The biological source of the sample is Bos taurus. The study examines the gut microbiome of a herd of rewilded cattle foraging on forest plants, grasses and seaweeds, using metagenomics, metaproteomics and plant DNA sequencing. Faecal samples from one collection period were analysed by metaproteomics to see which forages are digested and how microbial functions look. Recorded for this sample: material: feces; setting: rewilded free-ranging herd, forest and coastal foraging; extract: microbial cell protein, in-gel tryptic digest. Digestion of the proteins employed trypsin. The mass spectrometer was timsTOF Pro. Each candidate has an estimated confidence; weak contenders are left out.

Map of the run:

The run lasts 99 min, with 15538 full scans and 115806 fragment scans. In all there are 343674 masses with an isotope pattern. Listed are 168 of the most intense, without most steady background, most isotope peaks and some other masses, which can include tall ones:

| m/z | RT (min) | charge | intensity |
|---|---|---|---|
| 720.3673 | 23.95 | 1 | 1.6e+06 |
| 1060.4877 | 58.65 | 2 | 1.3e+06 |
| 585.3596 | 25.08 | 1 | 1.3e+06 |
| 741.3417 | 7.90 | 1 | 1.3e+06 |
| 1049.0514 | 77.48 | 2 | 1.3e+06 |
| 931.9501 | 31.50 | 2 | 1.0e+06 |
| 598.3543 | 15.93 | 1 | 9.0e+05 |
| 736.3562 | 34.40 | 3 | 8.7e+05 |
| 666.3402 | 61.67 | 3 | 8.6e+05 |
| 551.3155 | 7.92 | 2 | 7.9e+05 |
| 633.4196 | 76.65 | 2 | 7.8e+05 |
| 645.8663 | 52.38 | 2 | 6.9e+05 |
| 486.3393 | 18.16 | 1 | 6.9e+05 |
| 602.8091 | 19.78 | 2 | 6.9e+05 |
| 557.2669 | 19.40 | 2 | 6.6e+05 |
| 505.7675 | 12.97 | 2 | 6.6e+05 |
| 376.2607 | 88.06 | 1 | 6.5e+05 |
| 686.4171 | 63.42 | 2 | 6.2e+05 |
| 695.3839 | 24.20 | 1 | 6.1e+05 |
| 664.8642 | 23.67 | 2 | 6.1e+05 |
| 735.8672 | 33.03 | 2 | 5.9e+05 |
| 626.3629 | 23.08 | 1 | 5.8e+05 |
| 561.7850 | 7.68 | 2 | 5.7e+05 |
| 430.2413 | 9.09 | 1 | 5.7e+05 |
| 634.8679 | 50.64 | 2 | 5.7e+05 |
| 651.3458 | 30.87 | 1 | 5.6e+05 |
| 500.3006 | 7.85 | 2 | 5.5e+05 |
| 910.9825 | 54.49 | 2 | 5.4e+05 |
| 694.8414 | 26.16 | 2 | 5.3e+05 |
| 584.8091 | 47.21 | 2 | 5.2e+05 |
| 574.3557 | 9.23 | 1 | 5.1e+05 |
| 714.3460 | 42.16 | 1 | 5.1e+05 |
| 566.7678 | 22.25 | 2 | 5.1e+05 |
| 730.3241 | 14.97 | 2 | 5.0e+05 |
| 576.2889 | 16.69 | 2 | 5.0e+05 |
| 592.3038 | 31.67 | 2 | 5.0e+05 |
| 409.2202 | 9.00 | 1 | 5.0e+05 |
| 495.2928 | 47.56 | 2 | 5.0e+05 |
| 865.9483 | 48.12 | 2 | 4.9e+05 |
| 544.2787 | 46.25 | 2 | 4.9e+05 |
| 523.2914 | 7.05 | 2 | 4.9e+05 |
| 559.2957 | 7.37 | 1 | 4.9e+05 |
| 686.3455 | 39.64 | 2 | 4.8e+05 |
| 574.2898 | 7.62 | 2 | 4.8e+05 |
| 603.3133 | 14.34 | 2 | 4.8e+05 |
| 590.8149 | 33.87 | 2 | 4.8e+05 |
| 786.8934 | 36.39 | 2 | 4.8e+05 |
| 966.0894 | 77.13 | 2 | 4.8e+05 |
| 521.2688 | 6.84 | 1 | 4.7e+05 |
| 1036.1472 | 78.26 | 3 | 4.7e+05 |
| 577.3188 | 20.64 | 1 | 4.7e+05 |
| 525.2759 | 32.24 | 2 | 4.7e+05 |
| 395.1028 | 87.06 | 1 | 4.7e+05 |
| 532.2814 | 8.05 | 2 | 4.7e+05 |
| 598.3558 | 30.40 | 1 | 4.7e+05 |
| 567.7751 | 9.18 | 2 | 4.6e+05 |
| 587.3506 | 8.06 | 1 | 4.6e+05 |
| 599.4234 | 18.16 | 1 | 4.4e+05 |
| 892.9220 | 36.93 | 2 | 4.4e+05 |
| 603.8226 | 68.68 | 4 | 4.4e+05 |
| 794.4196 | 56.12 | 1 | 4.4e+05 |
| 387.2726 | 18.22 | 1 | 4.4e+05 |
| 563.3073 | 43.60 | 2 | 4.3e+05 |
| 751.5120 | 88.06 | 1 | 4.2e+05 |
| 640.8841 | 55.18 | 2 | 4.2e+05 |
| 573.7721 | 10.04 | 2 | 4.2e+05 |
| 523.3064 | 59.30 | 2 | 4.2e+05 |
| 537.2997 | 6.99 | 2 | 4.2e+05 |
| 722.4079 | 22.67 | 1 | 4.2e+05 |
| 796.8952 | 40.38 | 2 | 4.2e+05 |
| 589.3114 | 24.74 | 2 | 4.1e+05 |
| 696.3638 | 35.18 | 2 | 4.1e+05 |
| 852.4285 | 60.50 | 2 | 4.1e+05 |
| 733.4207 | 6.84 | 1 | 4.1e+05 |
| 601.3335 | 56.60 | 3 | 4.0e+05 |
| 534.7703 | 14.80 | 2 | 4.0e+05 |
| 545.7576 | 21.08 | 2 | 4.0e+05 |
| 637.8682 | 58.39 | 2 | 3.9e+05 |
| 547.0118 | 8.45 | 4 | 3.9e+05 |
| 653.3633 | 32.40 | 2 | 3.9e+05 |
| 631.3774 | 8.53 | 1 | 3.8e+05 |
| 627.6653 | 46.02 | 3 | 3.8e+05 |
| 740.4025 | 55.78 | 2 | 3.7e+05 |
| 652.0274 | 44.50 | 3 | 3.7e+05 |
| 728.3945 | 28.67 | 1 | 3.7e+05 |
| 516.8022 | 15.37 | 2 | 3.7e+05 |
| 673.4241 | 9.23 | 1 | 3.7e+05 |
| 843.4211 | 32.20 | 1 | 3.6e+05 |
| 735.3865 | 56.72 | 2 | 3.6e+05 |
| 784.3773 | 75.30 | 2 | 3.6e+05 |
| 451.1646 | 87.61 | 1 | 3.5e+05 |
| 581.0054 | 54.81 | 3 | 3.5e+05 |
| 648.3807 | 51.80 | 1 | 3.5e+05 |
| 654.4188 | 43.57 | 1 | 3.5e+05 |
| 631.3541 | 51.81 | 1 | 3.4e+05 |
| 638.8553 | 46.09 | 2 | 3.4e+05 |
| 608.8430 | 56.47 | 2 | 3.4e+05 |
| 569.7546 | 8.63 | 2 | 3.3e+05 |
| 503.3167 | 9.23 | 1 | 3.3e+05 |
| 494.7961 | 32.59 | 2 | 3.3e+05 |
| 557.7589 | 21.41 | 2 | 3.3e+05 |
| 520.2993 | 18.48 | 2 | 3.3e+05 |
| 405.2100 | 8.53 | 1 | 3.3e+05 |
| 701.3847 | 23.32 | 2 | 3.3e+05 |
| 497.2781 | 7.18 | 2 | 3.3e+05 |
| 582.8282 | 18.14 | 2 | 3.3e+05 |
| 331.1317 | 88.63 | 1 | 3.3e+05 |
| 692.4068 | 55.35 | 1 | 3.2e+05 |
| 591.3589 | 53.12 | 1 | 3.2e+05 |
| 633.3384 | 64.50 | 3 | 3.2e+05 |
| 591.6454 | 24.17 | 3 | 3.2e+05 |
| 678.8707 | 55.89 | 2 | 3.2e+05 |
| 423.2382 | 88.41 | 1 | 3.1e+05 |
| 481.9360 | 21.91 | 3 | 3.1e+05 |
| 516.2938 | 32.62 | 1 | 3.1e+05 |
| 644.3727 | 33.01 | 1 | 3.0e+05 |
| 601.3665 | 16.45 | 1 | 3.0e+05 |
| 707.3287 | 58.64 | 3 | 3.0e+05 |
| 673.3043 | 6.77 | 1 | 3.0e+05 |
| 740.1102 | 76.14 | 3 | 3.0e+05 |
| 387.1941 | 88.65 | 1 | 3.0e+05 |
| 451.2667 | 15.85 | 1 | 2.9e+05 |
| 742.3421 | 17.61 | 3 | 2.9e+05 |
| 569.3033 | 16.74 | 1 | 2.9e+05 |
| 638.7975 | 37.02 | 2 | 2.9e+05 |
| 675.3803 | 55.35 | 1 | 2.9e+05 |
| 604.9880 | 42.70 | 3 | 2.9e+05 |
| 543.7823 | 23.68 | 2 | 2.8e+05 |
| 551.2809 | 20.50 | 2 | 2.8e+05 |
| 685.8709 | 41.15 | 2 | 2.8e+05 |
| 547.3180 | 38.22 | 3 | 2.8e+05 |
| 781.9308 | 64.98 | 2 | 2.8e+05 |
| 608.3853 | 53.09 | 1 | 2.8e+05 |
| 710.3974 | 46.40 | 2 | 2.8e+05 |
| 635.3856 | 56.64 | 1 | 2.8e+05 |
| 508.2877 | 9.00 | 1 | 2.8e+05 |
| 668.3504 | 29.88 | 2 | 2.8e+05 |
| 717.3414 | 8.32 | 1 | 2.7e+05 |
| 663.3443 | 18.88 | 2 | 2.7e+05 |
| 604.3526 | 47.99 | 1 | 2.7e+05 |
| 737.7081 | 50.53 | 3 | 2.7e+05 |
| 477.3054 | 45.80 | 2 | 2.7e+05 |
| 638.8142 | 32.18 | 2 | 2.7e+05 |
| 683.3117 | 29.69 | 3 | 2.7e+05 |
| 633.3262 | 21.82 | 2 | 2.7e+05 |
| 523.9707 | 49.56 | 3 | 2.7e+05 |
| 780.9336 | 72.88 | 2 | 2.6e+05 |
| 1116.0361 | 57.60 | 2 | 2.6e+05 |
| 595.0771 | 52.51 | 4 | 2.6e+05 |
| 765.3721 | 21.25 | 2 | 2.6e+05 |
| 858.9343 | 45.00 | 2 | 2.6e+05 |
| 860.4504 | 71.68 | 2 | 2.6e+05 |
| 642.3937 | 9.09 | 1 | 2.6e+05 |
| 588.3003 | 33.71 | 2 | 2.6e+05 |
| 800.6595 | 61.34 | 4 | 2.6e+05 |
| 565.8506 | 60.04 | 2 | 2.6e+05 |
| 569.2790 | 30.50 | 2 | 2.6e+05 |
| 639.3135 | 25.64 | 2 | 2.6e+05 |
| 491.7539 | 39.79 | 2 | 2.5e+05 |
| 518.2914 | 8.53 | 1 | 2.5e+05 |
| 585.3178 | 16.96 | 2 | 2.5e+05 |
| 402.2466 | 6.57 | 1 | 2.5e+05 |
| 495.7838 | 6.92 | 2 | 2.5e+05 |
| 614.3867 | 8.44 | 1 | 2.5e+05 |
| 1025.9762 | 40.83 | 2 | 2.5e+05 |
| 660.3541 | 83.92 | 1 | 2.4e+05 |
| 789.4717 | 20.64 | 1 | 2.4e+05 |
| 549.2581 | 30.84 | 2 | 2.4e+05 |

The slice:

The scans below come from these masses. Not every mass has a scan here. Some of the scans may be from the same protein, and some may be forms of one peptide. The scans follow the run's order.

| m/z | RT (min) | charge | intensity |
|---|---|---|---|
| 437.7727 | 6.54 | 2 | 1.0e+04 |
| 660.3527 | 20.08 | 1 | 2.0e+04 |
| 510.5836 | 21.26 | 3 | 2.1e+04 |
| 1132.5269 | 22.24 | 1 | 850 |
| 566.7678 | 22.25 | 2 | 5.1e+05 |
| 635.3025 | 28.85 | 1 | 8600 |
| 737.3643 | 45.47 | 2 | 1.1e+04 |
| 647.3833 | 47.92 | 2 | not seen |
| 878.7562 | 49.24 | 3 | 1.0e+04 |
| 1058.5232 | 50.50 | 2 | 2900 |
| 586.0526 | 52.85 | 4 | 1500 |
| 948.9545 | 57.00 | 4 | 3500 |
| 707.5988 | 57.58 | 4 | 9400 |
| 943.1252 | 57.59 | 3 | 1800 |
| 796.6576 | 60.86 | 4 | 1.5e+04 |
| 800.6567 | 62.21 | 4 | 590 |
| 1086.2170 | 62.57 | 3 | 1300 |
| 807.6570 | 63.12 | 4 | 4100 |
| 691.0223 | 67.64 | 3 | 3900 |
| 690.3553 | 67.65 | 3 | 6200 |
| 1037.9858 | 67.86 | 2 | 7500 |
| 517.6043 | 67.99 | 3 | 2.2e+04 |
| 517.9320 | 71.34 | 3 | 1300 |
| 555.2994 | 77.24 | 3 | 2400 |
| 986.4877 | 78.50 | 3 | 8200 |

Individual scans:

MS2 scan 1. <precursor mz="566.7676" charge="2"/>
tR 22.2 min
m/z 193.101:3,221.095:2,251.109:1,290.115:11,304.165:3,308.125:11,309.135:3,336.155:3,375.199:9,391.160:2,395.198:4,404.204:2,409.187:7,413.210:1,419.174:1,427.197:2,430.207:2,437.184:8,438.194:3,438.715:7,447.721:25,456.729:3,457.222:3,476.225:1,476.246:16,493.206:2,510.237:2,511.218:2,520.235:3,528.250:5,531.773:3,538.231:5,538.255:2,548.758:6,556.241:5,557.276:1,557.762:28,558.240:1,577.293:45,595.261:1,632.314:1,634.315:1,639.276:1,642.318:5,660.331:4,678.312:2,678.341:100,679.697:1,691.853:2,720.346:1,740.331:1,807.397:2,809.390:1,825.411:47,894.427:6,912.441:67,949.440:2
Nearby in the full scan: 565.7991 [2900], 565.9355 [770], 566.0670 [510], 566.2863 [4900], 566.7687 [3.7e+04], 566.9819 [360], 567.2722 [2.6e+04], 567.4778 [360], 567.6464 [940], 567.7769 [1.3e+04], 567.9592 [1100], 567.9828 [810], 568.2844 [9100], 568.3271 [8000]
Labelled peaks: 304.165: y2 +ER, 375.199: y3 +A, 476.246: y4 +T, 577.293: y5 +T, 678.341: y6 +T, 825.411: y7 +F, 413.210: y7²⁺, 912.441: y8 +S, 456.729: y8²⁺, 538.255: y9²⁺ +Y, 221.095: b2 +GY, 308.125: b3 +S, 556.241: b5 +FT, 660.331: y6-H2O, 807.397: y7-H2O, 404.204: y7-H2O²⁺, 894.427: y8-H2O, 447.721: y8-H2O²⁺, 290.115: b3-H2O, 437.184: b4-H2O, 538.231: b5-H2O, 639.276: b6-H2O, 740.331: b7-H2O, 528.250: a5, 557.762: p-H2O²⁺, 336.155: internal-SFT
Rank 1: GYSFTTTAER (0.99)

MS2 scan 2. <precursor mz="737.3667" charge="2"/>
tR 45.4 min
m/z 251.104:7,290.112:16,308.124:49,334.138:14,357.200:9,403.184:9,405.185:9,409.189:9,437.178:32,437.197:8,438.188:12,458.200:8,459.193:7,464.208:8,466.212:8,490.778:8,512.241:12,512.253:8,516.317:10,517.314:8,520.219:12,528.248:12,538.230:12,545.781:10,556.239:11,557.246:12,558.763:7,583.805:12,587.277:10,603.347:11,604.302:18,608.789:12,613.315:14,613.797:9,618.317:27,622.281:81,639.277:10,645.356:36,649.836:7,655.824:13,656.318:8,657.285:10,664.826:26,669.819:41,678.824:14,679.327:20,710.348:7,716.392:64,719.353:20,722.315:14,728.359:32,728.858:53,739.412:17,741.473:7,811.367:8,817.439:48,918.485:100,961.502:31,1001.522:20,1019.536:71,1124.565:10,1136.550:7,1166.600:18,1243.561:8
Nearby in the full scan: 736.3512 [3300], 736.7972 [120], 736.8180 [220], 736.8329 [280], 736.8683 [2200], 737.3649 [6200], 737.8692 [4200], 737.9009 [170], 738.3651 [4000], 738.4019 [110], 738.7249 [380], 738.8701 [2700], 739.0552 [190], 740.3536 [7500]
Relative to scan 1, the neutral mass is about 341.20 Da heavier. Shared peaks include that scan's b3 and b5. Moved by the same mass: that scan's y2 to 645.356 (y5 here), y3 to 716.392 (y6 here), y4 to 817.439 (y7 here), y5 to 918.485 (y8 here), y6 to 1019.536 (y9 here).
Labelled peaks: 516.317: y4, 645.356: y5 +E, 716.392: y6 +A, 817.439: y7 +T, 918.485: y8 +T, 1019.536: y9 +T, 1166.600: y10 +F, 583.805: y10²⁺, 308.124: b3 +GYS, 556.239: b5 +FT, 657.285: b6 +T, 1243.561: b11, 622.281: b11²⁺, 678.824: b12²⁺ +I, 1001.522: y9-H2O, 618.317: y11-H2O²⁺, 290.112: b3-H2O, 437.178: b4-H2O, 538.230: b5-H2O, 639.277: b6-H2O, 811.367: b8-H2O, 669.819: b12-H2O²⁺, 528.248: a5, 728.359: p-H2O²⁺, 251.104: internal-YS, 403.184: internal-TTAE, 679.327: b12²⁺+i, 728.858: p-H2O²⁺+i
Rank 1: GYSFTTTAEREIV (0.99)

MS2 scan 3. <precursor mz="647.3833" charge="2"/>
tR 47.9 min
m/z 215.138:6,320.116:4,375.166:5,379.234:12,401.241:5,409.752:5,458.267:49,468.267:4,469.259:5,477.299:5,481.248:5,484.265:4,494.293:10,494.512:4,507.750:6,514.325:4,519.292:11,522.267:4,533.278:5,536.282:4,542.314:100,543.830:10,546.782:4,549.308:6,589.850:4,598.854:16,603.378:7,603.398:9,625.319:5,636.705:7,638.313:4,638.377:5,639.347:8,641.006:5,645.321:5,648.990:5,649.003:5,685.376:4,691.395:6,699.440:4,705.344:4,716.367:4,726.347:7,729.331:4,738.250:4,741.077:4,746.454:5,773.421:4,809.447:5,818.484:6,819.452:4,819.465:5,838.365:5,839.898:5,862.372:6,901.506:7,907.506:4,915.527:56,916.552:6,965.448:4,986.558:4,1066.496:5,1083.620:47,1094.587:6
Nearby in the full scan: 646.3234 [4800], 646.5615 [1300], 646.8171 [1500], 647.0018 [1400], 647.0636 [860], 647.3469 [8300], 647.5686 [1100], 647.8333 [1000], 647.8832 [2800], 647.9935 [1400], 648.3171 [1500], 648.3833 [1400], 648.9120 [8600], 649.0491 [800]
Labelled peaks: 603.378: y5, 818.484: y7 +SQ, 915.527: y8 +P, 458.267: y8²⁺, 986.558: y9 +A, 1083.620: y10 +P, 542.314: y10²⁺, 598.854: y11²⁺ +L, 379.234: b4, 901.506: b9, 589.850: y11-H2O²⁺, 638.377: p-H2O²⁺
Rank 1: PLPAPSQPIVFK (0.99)

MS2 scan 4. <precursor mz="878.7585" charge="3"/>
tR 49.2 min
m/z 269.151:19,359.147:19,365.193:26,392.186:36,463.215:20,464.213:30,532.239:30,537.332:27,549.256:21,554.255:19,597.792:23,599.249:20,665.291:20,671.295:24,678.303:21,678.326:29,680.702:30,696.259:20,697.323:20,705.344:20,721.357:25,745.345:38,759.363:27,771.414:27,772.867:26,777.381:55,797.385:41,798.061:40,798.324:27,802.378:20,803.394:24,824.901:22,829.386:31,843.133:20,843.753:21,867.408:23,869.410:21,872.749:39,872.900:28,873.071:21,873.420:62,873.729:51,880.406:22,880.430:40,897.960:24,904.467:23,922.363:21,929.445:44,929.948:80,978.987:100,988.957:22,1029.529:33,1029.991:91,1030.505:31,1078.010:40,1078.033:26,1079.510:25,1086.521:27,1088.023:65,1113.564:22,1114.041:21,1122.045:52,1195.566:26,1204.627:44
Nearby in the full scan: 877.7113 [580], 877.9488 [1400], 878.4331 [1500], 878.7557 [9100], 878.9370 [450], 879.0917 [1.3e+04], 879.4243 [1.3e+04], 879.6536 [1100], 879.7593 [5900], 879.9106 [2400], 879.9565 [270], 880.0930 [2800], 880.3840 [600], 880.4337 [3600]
Labelled peaks: 597.792: y10²⁺, 829.386: y15²⁺, 872.900: y16²⁺ +S, 929.445: y17²⁺ +L, 978.987: y18²⁺ +V, 1086.521: y20²⁺ +NT, 1122.045: y21²⁺ +A, 392.186: b3 +DLY, 463.215: b4 +A, 678.303: b6 +NT, 777.381: b7 +V, 797.385: y15-CH4SO²⁺, 1078.010: y20-NH3²⁺, 759.363: b7-H2O, 873.420: b8-NH3, 872.749: p-H2O³⁺, 873.071: p-NH3³⁺, 929.948: y17²⁺+i
Rank 1: DLYANTVLSGGTTM(ox)YPGIADRM(ox)QK (0.15) or DLYANTVLSGGTTM(ox)YP(ox)GIADRMQK (0.15) or DLYANTVLSGGTTMYP(ox)GIADRM(ox)QK (0.10) or anything else (0.60)

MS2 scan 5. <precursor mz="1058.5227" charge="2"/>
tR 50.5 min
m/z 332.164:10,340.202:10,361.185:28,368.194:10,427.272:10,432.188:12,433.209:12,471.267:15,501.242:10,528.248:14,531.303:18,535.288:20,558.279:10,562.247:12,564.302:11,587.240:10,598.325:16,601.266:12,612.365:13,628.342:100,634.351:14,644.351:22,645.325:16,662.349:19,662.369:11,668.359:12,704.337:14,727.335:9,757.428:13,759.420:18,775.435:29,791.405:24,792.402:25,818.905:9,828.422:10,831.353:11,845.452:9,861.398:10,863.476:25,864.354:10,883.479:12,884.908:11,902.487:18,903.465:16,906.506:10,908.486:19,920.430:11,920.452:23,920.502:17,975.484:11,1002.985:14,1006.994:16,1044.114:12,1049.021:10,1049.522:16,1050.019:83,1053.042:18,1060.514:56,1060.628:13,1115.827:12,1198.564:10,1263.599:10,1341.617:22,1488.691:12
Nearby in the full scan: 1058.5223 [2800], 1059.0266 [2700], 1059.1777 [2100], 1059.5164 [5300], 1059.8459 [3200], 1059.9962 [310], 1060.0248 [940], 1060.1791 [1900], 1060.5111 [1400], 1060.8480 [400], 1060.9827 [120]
Labelled peaks: 361.185: y3 +ADR, 628.342: y6 +PGI, 791.405: y7 +Y, 1341.617: y13, 920.452: y18²⁺, 662.349: b6, 775.435: b7 +L, 1488.691: b14, 920.430: y8-H2O, 975.484: y9-CH4SO, 818.905: y16-H2O²⁺, 644.351: b6-H2O, 645.325: b6-NH3, 757.428: b7-H2O, 845.452: b8-NH3, 1060.514: b11-NH3, 1049.522: p-H2O²⁺, 1050.019: p-NH3²⁺
Rank 1: LYANTVLSGGTTM(ox)YPGIADR (0.85) or anything else (0.15)

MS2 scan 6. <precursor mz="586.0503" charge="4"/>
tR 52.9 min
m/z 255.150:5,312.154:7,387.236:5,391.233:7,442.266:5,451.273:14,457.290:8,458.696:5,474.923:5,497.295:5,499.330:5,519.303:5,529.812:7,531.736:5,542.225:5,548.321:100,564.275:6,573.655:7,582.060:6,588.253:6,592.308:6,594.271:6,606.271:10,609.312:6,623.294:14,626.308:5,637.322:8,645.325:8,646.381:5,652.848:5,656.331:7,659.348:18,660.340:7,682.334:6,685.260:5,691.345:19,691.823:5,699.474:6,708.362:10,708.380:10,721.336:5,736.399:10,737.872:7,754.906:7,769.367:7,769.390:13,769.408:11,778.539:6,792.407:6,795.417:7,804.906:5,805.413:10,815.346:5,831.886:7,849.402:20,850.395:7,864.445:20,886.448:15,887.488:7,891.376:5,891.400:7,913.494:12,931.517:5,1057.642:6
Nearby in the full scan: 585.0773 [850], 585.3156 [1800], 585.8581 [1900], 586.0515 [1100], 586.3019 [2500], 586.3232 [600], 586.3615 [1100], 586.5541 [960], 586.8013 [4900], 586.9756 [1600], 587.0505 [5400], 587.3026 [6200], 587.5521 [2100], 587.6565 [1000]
Labelled peaks: nothing assigned
Rank 1: no confident match

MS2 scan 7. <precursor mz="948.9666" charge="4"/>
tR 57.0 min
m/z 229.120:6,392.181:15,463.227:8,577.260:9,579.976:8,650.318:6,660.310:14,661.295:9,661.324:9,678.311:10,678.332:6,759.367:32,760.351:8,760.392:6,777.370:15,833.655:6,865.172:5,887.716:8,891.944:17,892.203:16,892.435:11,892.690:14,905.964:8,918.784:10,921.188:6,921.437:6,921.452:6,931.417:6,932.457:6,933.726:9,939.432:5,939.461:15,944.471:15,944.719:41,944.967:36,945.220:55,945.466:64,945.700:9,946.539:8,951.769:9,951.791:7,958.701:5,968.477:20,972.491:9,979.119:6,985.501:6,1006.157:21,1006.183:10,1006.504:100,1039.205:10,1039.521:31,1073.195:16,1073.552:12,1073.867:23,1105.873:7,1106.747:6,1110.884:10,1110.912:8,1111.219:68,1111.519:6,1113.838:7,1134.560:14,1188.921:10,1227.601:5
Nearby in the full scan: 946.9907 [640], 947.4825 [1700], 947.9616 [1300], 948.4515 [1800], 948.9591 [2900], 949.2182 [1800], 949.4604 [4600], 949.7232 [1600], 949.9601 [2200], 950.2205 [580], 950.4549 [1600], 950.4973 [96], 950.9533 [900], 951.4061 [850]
Labelled peaks: 650.318: y6, 939.461: y26³⁺, 968.477: y27³⁺ +S, 1006.157: y28³⁺ +L, 1039.205: y29³⁺ +V, 1110.884: y31³⁺ +NT, 1134.560: y32³⁺ +A, 1188.921: y33³⁺ +Y, 891.944: y33⁴⁺, 229.120: b2 +DL, 392.181: b3 +Y, 463.227: b4 +A, 577.260: b5 +N, 678.311: b6 +T, 777.370: b7 +V, 660.310: b6-H2O, 661.295: b6-NH3, 759.367: b7-H2O, 760.351: b7-NH3, 944.471: p-H2O⁴⁺, 944.719: p-NH3⁴⁺, 944.967: p-NH3⁴⁺+i, 945.220: p-NH3⁴⁺+2i, 945.466: p-NH3⁴⁺+3i
Rank 1: DLYANTVLSGGTTMYPGIADRM(diox)QKEITALAPSTM(ox)K (0.15) or DLYANTVLSGGTTM(diox)YPGIADRMQKEITALAPSTM(ox)K (0.15) or anything else (0.70)

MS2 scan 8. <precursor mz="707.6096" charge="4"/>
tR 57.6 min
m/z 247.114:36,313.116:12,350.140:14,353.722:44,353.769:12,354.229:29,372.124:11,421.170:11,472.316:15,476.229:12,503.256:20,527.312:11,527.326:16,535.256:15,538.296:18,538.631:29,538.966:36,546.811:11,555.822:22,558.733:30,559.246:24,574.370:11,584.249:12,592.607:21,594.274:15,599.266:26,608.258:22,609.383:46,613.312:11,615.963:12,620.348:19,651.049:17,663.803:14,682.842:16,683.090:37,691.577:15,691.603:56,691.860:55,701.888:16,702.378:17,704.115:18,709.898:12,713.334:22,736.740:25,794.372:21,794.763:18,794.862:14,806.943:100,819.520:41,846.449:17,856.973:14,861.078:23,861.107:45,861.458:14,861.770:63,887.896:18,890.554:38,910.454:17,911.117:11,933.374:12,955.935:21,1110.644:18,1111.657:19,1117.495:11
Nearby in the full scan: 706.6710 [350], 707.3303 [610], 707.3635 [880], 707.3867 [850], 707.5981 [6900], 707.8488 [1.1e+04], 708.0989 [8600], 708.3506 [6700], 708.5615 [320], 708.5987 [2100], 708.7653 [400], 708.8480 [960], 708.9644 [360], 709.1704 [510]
Labelled peaks: 472.316: y4, 609.383: y5 +H, 353.722: y6²⁺ +P, 819.520: y7 +L, 890.554: y8 +A, 527.312: y9²⁺ +Y, 1110.644: y10 +G, 555.822: y10²⁺, 620.348: y11²⁺ +E, 701.888: y12²⁺ +Y, 806.943: y14²⁺ +PI, 538.296: y14³⁺, 861.107: y24³⁺, 682.842: y25⁴⁺ +M(ox), 247.114: b2 +VM(ox), 558.733: b11²⁺, 608.258: b12²⁺ +V, 713.334: b14²⁺ +PI, 794.862: b15²⁺ +Y, 887.896: b17²⁺ +EG, 599.266: b12-H2O²⁺, 691.603: p-CH4SO⁴⁺, 421.170: internal-EGYA, 538.631: y14³⁺+i, 538.966: y14³⁺+2i, 683.090: y25⁴⁺+i, 691.860: p-CH4SO⁴⁺+i, 1111.657: y10+i
Rank 1: VM(ox)DSGDGVTHTVPIYEGYALPHAILR (0.90)

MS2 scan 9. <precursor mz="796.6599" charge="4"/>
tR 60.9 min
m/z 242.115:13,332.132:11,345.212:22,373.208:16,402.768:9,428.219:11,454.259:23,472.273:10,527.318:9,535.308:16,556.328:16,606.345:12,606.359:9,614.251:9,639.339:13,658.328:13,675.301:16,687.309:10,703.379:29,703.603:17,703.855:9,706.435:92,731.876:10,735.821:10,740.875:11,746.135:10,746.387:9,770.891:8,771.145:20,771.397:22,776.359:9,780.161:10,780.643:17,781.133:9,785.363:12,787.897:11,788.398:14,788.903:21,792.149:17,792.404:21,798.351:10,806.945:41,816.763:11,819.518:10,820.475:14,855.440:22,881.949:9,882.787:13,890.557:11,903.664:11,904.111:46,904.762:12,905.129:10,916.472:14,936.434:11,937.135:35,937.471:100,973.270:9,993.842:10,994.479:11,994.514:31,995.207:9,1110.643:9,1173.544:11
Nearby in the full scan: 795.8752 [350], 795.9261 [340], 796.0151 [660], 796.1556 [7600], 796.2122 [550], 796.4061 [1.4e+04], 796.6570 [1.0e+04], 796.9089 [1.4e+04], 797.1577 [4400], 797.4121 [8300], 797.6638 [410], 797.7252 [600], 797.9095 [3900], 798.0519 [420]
Against scan 8, the neutral mass is about 356.20 Da heavier. Shared peaks include scan 8's y7, y8, y9²⁺, y10 and y14²⁺.
Labelled peaks: 706.435: y6, 819.518: y7 +L, 890.557: y8 +A, 527.318: y9²⁺ +Y, 1110.643: y10 +G, 806.945: y14²⁺, 731.876: y27⁴⁺, 994.514: y28³⁺ +G, 746.135: y28⁴⁺, 771.397: y29⁴⁺ +T, 373.208: b4, 472.273: b5 +V, 904.762: b26³⁺, 345.212: y6-NH3²⁺, 242.115: b3-H2O, 792.149: p-H2O⁴⁺, 792.404: p-NH3⁴⁺, 746.387: y28⁴⁺+i
Rank 1: TTGIVMDSGDGVTHTVPIYEGYALPHAILR (0.90)

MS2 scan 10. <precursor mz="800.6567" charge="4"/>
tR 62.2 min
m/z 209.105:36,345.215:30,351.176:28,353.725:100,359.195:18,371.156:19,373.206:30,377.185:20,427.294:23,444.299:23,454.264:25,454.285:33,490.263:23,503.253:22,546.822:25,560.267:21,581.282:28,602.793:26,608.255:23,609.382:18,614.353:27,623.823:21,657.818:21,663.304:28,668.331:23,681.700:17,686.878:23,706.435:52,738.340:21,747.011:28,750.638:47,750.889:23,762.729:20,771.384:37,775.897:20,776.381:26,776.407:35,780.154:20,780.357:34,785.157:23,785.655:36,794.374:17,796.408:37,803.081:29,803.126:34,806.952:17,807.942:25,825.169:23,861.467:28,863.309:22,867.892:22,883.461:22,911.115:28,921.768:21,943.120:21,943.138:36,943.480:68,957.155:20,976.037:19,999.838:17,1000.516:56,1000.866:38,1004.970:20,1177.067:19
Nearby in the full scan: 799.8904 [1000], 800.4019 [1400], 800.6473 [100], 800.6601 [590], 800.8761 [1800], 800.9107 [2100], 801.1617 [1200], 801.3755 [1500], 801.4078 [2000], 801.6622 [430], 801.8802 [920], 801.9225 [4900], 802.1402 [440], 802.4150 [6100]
Labelled peaks: 609.382: y5, 706.435: y6 +P, 353.725: y6²⁺, 806.952: y14²⁺, 943.138: y26³⁺, 999.838: y28³⁺ +GI, 373.206: b4, 794.374: b16²⁺, 345.215: y6-NH3²⁺, 454.264: b5-H2O, 796.408: p-NH3⁴⁺, 503.253: internal-PIYE, 560.267: internal-PIYEG, 943.480: y26³⁺+i
Rank 1: TTGIVM(ox)DSGDGVTHTVPIYEGYALPHAILR (0.35) or anything else (0.65)

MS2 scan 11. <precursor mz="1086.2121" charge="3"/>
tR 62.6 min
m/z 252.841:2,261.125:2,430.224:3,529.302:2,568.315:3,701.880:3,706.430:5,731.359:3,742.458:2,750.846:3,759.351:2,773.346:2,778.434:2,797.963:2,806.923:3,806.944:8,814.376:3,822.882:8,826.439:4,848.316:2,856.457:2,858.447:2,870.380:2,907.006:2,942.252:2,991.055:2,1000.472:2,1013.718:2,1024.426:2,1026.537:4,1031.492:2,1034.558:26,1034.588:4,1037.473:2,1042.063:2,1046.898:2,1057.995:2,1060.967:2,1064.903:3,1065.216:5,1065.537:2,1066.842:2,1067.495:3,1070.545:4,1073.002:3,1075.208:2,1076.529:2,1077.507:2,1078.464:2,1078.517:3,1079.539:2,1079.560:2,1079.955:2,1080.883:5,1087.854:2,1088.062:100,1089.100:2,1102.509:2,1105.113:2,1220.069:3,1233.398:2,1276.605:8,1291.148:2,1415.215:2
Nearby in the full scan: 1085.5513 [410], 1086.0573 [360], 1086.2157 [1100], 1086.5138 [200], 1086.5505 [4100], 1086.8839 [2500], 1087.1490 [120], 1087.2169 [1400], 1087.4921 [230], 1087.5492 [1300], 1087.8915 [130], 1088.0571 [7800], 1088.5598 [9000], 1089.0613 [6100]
Labelled peaks: 706.430: y6, 701.880: y12²⁺, 806.944: y14²⁺ +PI, 907.006: y16²⁺ +TV, 1291.148: y24²⁺, 430.224: b4, 529.302: b5 +V, 773.346: b15²⁺, 822.882: b16²⁺ +V, 1102.509: b21²⁺, 1000.472: b19-H2O²⁺
Rank 1: (cam)-TTGIVM(ox)DSGDGVTHTVPIYEGYALPHAILR (0.25) or anything else (0.75)

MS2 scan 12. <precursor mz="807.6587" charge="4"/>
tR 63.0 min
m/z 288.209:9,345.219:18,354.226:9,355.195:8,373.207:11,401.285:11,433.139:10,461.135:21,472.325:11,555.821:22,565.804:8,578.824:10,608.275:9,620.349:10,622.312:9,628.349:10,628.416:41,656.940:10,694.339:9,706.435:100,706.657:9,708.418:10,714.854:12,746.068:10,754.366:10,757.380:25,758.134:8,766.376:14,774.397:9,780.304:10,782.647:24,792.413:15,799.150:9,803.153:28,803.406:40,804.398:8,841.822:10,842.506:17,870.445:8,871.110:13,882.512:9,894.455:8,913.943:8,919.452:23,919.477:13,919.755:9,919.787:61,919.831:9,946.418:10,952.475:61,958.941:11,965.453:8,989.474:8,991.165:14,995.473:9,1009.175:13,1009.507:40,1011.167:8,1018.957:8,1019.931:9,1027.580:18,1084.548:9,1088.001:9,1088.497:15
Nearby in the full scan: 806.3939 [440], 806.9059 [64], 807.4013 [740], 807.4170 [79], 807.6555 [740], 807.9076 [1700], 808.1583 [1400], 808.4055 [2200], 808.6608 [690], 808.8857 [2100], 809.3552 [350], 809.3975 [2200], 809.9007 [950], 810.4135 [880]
Labelled peaks: 401.285: y3 +ILR, 472.325: y4 +A, 706.435: y6 +PH, 555.821: y10²⁺, 620.349: y11²⁺ +E, 870.445: y24³⁺, 952.475: y26³⁺ +VM(ox), 1009.175: y28³⁺ +GI, 373.207: b4, 1088.001: b21²⁺, 919.452: b26³⁺, 355.195: b4-H2O, 803.153: p-H2O⁴⁺, 803.406: p-NH3⁴⁺, 919.787: b26³⁺+i, 1009.507: y28³⁺+i, 1088.497: b21²⁺+i
Rank 1: TTGIVM(ox)DS(fo)GDGVTHTVPIYEGYALPHAILR (0.15) or TTGIVM(ox)DSGDGVTHT(fo)VPIYEGYALPHAILR (0.10) or TTGIVM(ox)DSGDGVT(fo)HTVPIYEGYALPHAILR (0.10) or anything else (0.65)

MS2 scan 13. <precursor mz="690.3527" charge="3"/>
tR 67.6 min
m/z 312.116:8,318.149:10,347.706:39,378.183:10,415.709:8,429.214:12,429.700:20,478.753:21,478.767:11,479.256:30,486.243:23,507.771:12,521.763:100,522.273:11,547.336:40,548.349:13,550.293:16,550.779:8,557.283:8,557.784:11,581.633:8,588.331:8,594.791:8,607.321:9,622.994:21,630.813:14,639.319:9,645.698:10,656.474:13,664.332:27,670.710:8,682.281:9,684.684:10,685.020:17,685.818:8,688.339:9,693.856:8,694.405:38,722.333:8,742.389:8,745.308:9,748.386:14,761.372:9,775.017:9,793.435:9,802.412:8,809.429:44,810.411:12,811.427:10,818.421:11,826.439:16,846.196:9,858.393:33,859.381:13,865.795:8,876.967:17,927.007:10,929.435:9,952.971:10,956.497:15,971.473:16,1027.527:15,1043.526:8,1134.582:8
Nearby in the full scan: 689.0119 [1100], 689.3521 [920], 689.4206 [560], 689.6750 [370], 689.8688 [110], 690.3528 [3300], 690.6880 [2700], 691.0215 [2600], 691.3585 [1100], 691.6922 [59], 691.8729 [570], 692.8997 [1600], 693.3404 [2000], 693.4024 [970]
Labelled peaks: 956.497: y7, 478.753: y7²⁺, 1027.527: y8 +A, 429.214: b4, 929.435: b9, 684.684: p-NH3³⁺, 685.020: p-NH3³⁺+i
Rank 1: MLSPANSLDIAMEKHQKR (0.35) or anything else (0.65)

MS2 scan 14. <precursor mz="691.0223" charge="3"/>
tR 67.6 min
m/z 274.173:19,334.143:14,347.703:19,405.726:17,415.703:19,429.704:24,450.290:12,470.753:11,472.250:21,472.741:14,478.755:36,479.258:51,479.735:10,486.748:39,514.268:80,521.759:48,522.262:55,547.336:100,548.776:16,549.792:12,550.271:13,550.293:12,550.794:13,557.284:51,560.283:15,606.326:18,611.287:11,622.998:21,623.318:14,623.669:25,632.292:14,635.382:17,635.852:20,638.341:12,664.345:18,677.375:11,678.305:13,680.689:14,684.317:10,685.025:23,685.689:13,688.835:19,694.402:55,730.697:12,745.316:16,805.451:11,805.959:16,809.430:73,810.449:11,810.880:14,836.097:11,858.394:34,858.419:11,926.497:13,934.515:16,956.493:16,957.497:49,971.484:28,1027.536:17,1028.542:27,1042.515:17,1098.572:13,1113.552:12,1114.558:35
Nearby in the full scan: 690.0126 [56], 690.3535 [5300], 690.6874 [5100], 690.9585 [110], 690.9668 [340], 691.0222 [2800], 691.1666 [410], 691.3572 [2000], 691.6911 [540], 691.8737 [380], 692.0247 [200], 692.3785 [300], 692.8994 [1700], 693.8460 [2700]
Labelled peaks: nothing assigned
Rank 1: unassigned

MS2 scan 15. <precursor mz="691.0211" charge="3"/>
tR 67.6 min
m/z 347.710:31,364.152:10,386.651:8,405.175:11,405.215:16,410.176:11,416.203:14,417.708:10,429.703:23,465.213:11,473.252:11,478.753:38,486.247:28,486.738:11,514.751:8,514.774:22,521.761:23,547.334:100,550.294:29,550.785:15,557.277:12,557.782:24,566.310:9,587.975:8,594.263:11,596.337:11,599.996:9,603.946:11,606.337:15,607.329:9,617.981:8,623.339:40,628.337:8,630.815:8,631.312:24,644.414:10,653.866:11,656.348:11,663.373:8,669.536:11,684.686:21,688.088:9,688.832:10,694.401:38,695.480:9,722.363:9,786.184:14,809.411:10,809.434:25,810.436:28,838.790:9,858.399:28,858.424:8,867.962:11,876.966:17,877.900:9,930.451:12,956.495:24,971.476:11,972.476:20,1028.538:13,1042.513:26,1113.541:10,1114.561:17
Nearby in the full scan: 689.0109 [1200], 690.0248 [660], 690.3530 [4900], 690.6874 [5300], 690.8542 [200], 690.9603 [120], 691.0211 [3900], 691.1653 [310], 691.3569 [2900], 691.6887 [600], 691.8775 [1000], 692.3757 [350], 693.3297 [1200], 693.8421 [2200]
Labelled peaks: nothing assigned
Rank 1: unassigned

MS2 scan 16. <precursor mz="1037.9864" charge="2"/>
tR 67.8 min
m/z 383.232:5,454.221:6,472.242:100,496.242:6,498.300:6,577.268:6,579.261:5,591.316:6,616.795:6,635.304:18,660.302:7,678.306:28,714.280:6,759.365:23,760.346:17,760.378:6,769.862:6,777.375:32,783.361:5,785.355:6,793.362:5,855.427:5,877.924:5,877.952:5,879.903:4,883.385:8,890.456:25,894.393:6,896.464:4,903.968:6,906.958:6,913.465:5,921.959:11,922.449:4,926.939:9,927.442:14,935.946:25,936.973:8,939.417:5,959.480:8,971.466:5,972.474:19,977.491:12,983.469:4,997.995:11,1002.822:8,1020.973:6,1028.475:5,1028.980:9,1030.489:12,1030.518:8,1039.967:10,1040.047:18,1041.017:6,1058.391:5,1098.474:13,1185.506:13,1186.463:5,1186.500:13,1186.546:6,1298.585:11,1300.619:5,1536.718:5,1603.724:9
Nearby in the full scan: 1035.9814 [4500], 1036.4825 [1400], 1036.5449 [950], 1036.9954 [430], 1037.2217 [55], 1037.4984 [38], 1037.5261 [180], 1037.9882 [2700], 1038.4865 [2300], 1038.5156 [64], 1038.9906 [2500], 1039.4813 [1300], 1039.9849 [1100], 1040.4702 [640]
Labelled peaks: 472.242: y5, 635.304: y6 +Y, 883.385: y8 +TM(ox), 1098.474: y11 +GGT, 1185.506: y12 +S, 1298.585: y13 +L, 678.306: b6, 777.375: b7 +V, 890.456: b8 +L, 977.491: b9 +S, 1603.724: b15, 660.302: b6-H2O, 759.365: b7-H2O, 760.346: b7-NH3, 959.480: b9-H2O, 1028.980: p-H2O²⁺, 1186.500: y12+i
Rank 1: DLYANTVLSGGTTM(ox)YPGIAD (0.90)

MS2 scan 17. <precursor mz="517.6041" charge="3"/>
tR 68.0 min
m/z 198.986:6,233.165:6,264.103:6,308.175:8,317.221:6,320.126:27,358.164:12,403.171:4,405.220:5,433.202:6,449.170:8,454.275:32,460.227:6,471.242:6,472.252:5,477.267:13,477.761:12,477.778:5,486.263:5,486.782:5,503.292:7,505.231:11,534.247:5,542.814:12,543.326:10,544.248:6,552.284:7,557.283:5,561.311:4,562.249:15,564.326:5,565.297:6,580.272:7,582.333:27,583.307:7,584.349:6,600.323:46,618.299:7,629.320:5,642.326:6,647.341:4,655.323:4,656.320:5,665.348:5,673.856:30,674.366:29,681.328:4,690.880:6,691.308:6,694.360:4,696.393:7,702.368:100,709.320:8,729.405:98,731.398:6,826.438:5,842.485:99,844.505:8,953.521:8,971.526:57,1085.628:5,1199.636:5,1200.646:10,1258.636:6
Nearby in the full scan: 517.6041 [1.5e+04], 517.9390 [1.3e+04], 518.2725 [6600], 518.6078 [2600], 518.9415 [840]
Labelled peaks: 317.221: y3 +AVK, 454.275: y4 +H, 582.333: y5 +Q, 729.405: y6 +F, 842.485: y7 +L, 971.526: y8 +E, 486.263: y8²⁺, 542.814: y9²⁺ +I, 1199.636: y10 +D, 600.323: y10²⁺, 673.856: y11²⁺ +F, 702.368: y12²⁺ +G, 580.272: b5, 709.320: b6 +E, 953.521: y8-H2O, 477.267: y8-H2O²⁺, 665.348: y11-NH3²⁺, 691.308: b6-H2O, 552.284: a5, 471.242: internal-DIEL
Rank 1: FGFDIELFQHAVK (0.99)

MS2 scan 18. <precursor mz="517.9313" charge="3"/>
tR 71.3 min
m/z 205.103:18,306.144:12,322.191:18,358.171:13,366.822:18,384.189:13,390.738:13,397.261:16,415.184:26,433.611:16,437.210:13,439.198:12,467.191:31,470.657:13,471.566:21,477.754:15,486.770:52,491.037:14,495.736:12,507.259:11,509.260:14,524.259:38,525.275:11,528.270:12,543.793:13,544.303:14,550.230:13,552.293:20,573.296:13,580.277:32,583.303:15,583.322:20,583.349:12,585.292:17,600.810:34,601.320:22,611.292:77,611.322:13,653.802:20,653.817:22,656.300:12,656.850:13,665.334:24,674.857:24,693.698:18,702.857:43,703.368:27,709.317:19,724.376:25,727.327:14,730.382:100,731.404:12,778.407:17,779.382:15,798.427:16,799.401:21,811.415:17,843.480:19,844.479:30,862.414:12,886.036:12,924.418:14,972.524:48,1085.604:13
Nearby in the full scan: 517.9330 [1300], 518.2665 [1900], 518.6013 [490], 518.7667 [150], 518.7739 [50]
Compared with scan 17, this peptide measures about 0.98 Da heavier. Shared peaks include scan 17's b5 and b6. Moved by the same mass, divided by the ion's charge: scan 17's y5 to 583.322, y6 to 730.382, y7 to 843.480, y8 to 972.524, y10²⁺ to 600.810.
Labelled peaks: 583.322: y5, 730.382: y6 +F, 843.480: y7 +L, 972.524: y8 +E, 486.770: y8²⁺, 1085.604: y9 +I, 600.810: y10²⁺ +D, 702.857: y12²⁺ +GF, 467.191: b4, 580.277: b5 +I, 709.317: b6 +E, 653.802: b11²⁺, 477.754: y8-H2O²⁺, 665.334: y11-H2O²⁺, 439.198: a4
Rank 1: FGFDIELFQ(deam)HAVK (0.95)

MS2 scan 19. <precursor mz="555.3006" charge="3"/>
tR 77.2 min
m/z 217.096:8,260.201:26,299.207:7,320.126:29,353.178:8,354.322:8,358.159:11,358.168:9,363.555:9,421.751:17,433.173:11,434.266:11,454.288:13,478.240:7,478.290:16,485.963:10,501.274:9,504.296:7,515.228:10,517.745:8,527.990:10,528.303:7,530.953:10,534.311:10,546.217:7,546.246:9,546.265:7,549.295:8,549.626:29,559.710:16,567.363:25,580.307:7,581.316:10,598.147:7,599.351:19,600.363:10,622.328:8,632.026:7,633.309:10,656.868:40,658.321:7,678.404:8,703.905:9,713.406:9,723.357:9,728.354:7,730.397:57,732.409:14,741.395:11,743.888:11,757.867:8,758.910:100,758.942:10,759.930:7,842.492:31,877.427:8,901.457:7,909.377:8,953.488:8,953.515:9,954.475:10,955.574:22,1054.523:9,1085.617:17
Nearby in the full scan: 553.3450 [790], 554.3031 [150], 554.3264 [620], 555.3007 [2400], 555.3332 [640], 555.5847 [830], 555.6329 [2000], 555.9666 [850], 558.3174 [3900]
Compared with scan 17, this peptide measures about 113.09 Da heavier. Shifted by that mass, divided by the ion's charge: scan 17's y4 to 567.363 (y5 here), y6 to 842.492 (y7 here), y7 to 955.574 (y8 here), y9²⁺ to 599.351 (y10²⁺ here), y10²⁺ to 656.868 (y11²⁺ here).
Labelled peaks: 260.201: y2 +KL, 567.363: y5 +HAV, 842.492: y7 +FQ, 421.751: y7²⁺, 955.574: y8 +L, 478.290: y8²⁺, 599.351: y10²⁺ +IE, 656.868: y11²⁺ +D, 730.397: y12²⁺ +F, 758.910: y13²⁺ +G, 678.404: y6-NH3, 549.295: p-H2O³⁺, 549.626: p-NH3³⁺, 299.207: internal-AVK, 320.126: internal-GFD, 358.159: internal-DIE
Rank 1: FGFDIELFQHAVKL (0.99)

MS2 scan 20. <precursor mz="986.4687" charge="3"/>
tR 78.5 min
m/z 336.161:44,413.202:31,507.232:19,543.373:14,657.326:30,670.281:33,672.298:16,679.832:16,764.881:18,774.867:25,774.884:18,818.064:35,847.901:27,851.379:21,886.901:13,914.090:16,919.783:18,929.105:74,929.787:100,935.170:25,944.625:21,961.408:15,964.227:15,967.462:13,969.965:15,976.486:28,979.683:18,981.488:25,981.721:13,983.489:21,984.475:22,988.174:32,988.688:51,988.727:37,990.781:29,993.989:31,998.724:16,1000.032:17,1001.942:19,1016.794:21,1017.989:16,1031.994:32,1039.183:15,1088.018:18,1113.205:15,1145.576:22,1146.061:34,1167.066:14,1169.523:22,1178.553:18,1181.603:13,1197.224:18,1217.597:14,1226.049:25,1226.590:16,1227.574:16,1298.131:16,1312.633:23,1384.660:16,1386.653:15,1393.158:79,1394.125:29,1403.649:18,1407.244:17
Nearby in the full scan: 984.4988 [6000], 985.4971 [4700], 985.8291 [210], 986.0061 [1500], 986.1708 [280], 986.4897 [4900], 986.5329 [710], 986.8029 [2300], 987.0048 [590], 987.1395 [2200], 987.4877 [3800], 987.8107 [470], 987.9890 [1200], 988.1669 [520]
Labelled peaks: 336.161: y3 +YPG, 670.281: y6 +YGN, 657.326: b12²⁺, 847.901: b15²⁺ +SM(ox)F, 1088.018: b19²⁺, 1393.158: b24²⁺, 413.202: b4-H2O, 1217.597: b21-NH3²⁺, 1384.660: b24-NH3²⁺
Rank 1: LDTTETEKGPIQSM(ox)FFGYLLYGNYPG (0.60) or anything else (0.40)

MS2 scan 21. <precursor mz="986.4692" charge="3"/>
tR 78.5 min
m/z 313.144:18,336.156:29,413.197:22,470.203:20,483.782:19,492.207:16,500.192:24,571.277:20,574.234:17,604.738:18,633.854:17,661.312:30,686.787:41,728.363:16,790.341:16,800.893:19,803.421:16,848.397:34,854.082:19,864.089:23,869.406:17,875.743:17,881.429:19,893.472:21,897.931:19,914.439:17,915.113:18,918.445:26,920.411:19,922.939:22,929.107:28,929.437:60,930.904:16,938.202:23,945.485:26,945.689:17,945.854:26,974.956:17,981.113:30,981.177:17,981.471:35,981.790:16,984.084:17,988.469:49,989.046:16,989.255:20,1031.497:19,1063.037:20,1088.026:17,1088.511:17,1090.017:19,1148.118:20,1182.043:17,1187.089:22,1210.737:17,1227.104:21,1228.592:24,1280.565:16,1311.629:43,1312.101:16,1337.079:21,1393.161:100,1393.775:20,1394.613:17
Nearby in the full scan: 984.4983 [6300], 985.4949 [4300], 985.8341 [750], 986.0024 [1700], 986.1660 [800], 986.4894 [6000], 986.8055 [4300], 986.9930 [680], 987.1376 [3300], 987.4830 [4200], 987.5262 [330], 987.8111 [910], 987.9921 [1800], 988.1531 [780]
Labelled peaks: 336.156: y3 +YPG, 661.312: b6, 790.341: b7 +E, 918.445: b8 +K, 1031.497: b18²⁺, 1088.026: b19²⁺ +L, 1311.629: b23²⁺, 1393.161: b24²⁺ +Y, 413.197: b4-H2O
Rank 1: LDTTETEKGPIQSM(ox)FFGYLLYGNYPG (0.90)

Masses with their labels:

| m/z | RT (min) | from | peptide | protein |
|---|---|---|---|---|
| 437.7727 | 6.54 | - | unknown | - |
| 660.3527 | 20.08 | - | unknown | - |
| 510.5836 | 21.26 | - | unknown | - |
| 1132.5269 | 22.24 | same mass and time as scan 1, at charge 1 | GYSFTTTAER | ACTG1 (or a close relative) |
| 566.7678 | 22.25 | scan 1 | GYSFTTTAER | ACTG1 (or a close relative) |
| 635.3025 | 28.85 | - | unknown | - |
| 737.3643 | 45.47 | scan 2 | GYSFTTTAEREIV | ACTG1 (or a close relative) |
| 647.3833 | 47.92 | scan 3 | PLPAPSQPIVFK | Protein HP-25 homolog 2 (Q2KIU3) |
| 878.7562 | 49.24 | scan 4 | DLYANTVLSGGTTM(ox)YPGIADRM(ox)QK (only a guess) | ACTG1 (or a close relative), if the peptide is right |
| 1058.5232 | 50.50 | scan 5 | LYANTVLSGGTTM(ox)YPGIADR | ACTG1 (or a close relative) |
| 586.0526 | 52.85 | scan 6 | unknown | - |
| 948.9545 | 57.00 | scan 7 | DLYANTVLSGGTTMYPGIADRM(diox)QKEITALAPSTM(ox)K (only a guess) | ACTG1 (or a close relative), if the peptide is right |
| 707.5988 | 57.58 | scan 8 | VM(ox)DSGDGVTHTVPIYEGYALPHAILR | ACTG1 (or a close relative) |
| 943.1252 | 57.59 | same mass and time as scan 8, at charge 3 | VM(ox)DSGDGVTHTVPIYEGYALPHAILR | ACTG1 (or a close relative) |
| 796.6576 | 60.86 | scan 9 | TTGIVMDSGDGVTHTVPIYEGYALPHAILR | ACTG1 (or a close relative) |
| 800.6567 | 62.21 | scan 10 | TTGIVM(ox)DSGDGVTHTVPIYEGYALPHAILR (only a guess) | ACTG1 (or a close relative), if the peptide is right |
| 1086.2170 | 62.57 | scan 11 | (cam)-TTGIVM(ox)DSGDGVTHTVPIYEGYALPHAILR (only a guess) | ACTG1 (or a close relative), if the peptide is right |
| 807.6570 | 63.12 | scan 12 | TTGIVM(ox)DS(fo)GDGVTHTVPIYEGYALPHAILR (only a guess) | ACTG1 (or a close relative), if the peptide is right |
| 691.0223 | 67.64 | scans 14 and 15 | unknown | - |
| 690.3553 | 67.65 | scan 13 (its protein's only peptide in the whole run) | MLSPANSLDIAMEKHQKR (only a guess) | HIVEP1, if the peptide is right (rests on one peptide) |
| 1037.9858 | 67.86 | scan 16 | DLYANTVLSGGTTM(ox)YPGIAD | ACTG1 (or a close relative) |
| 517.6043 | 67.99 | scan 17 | FGFDIELFQHAVK | Protein HP-25 homolog 2 (Q2KIU3) |
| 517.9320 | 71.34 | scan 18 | FGFDIELFQ(deam)HAVK | Protein HP-25 homolog 2 (Q2KIU3) |
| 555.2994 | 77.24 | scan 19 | FGFDIELFQHAVKL | Protein HP-25 homolog 2 (Q2KIU3) |
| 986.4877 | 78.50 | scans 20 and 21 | LDTTETEKGPIQSM(ox)FFGYLLYGNYPG | Protein HP-25 homolog 2 (Q2KIU3) |

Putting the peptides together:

- Scans 1, 2, 5, 8, 9 and 16: 6 peptides of Actin, cytoplasmic 2 (ACTG1, P63258). These scans cover residues 148-177, 197-209 and 292-312 of its 375 residues. Each could also come from a close relative. Scans 4, 7, 10, 11 and 12 may belong here too.
- Scans 3, 17, 18, 19 and 21: 4 peptides of Protein HP-25 homolog 2 (Q2KIU3). These scans cover residues 96-107, 134-147 and 190-215 of its 215 residues. Scan 20 may belong here too.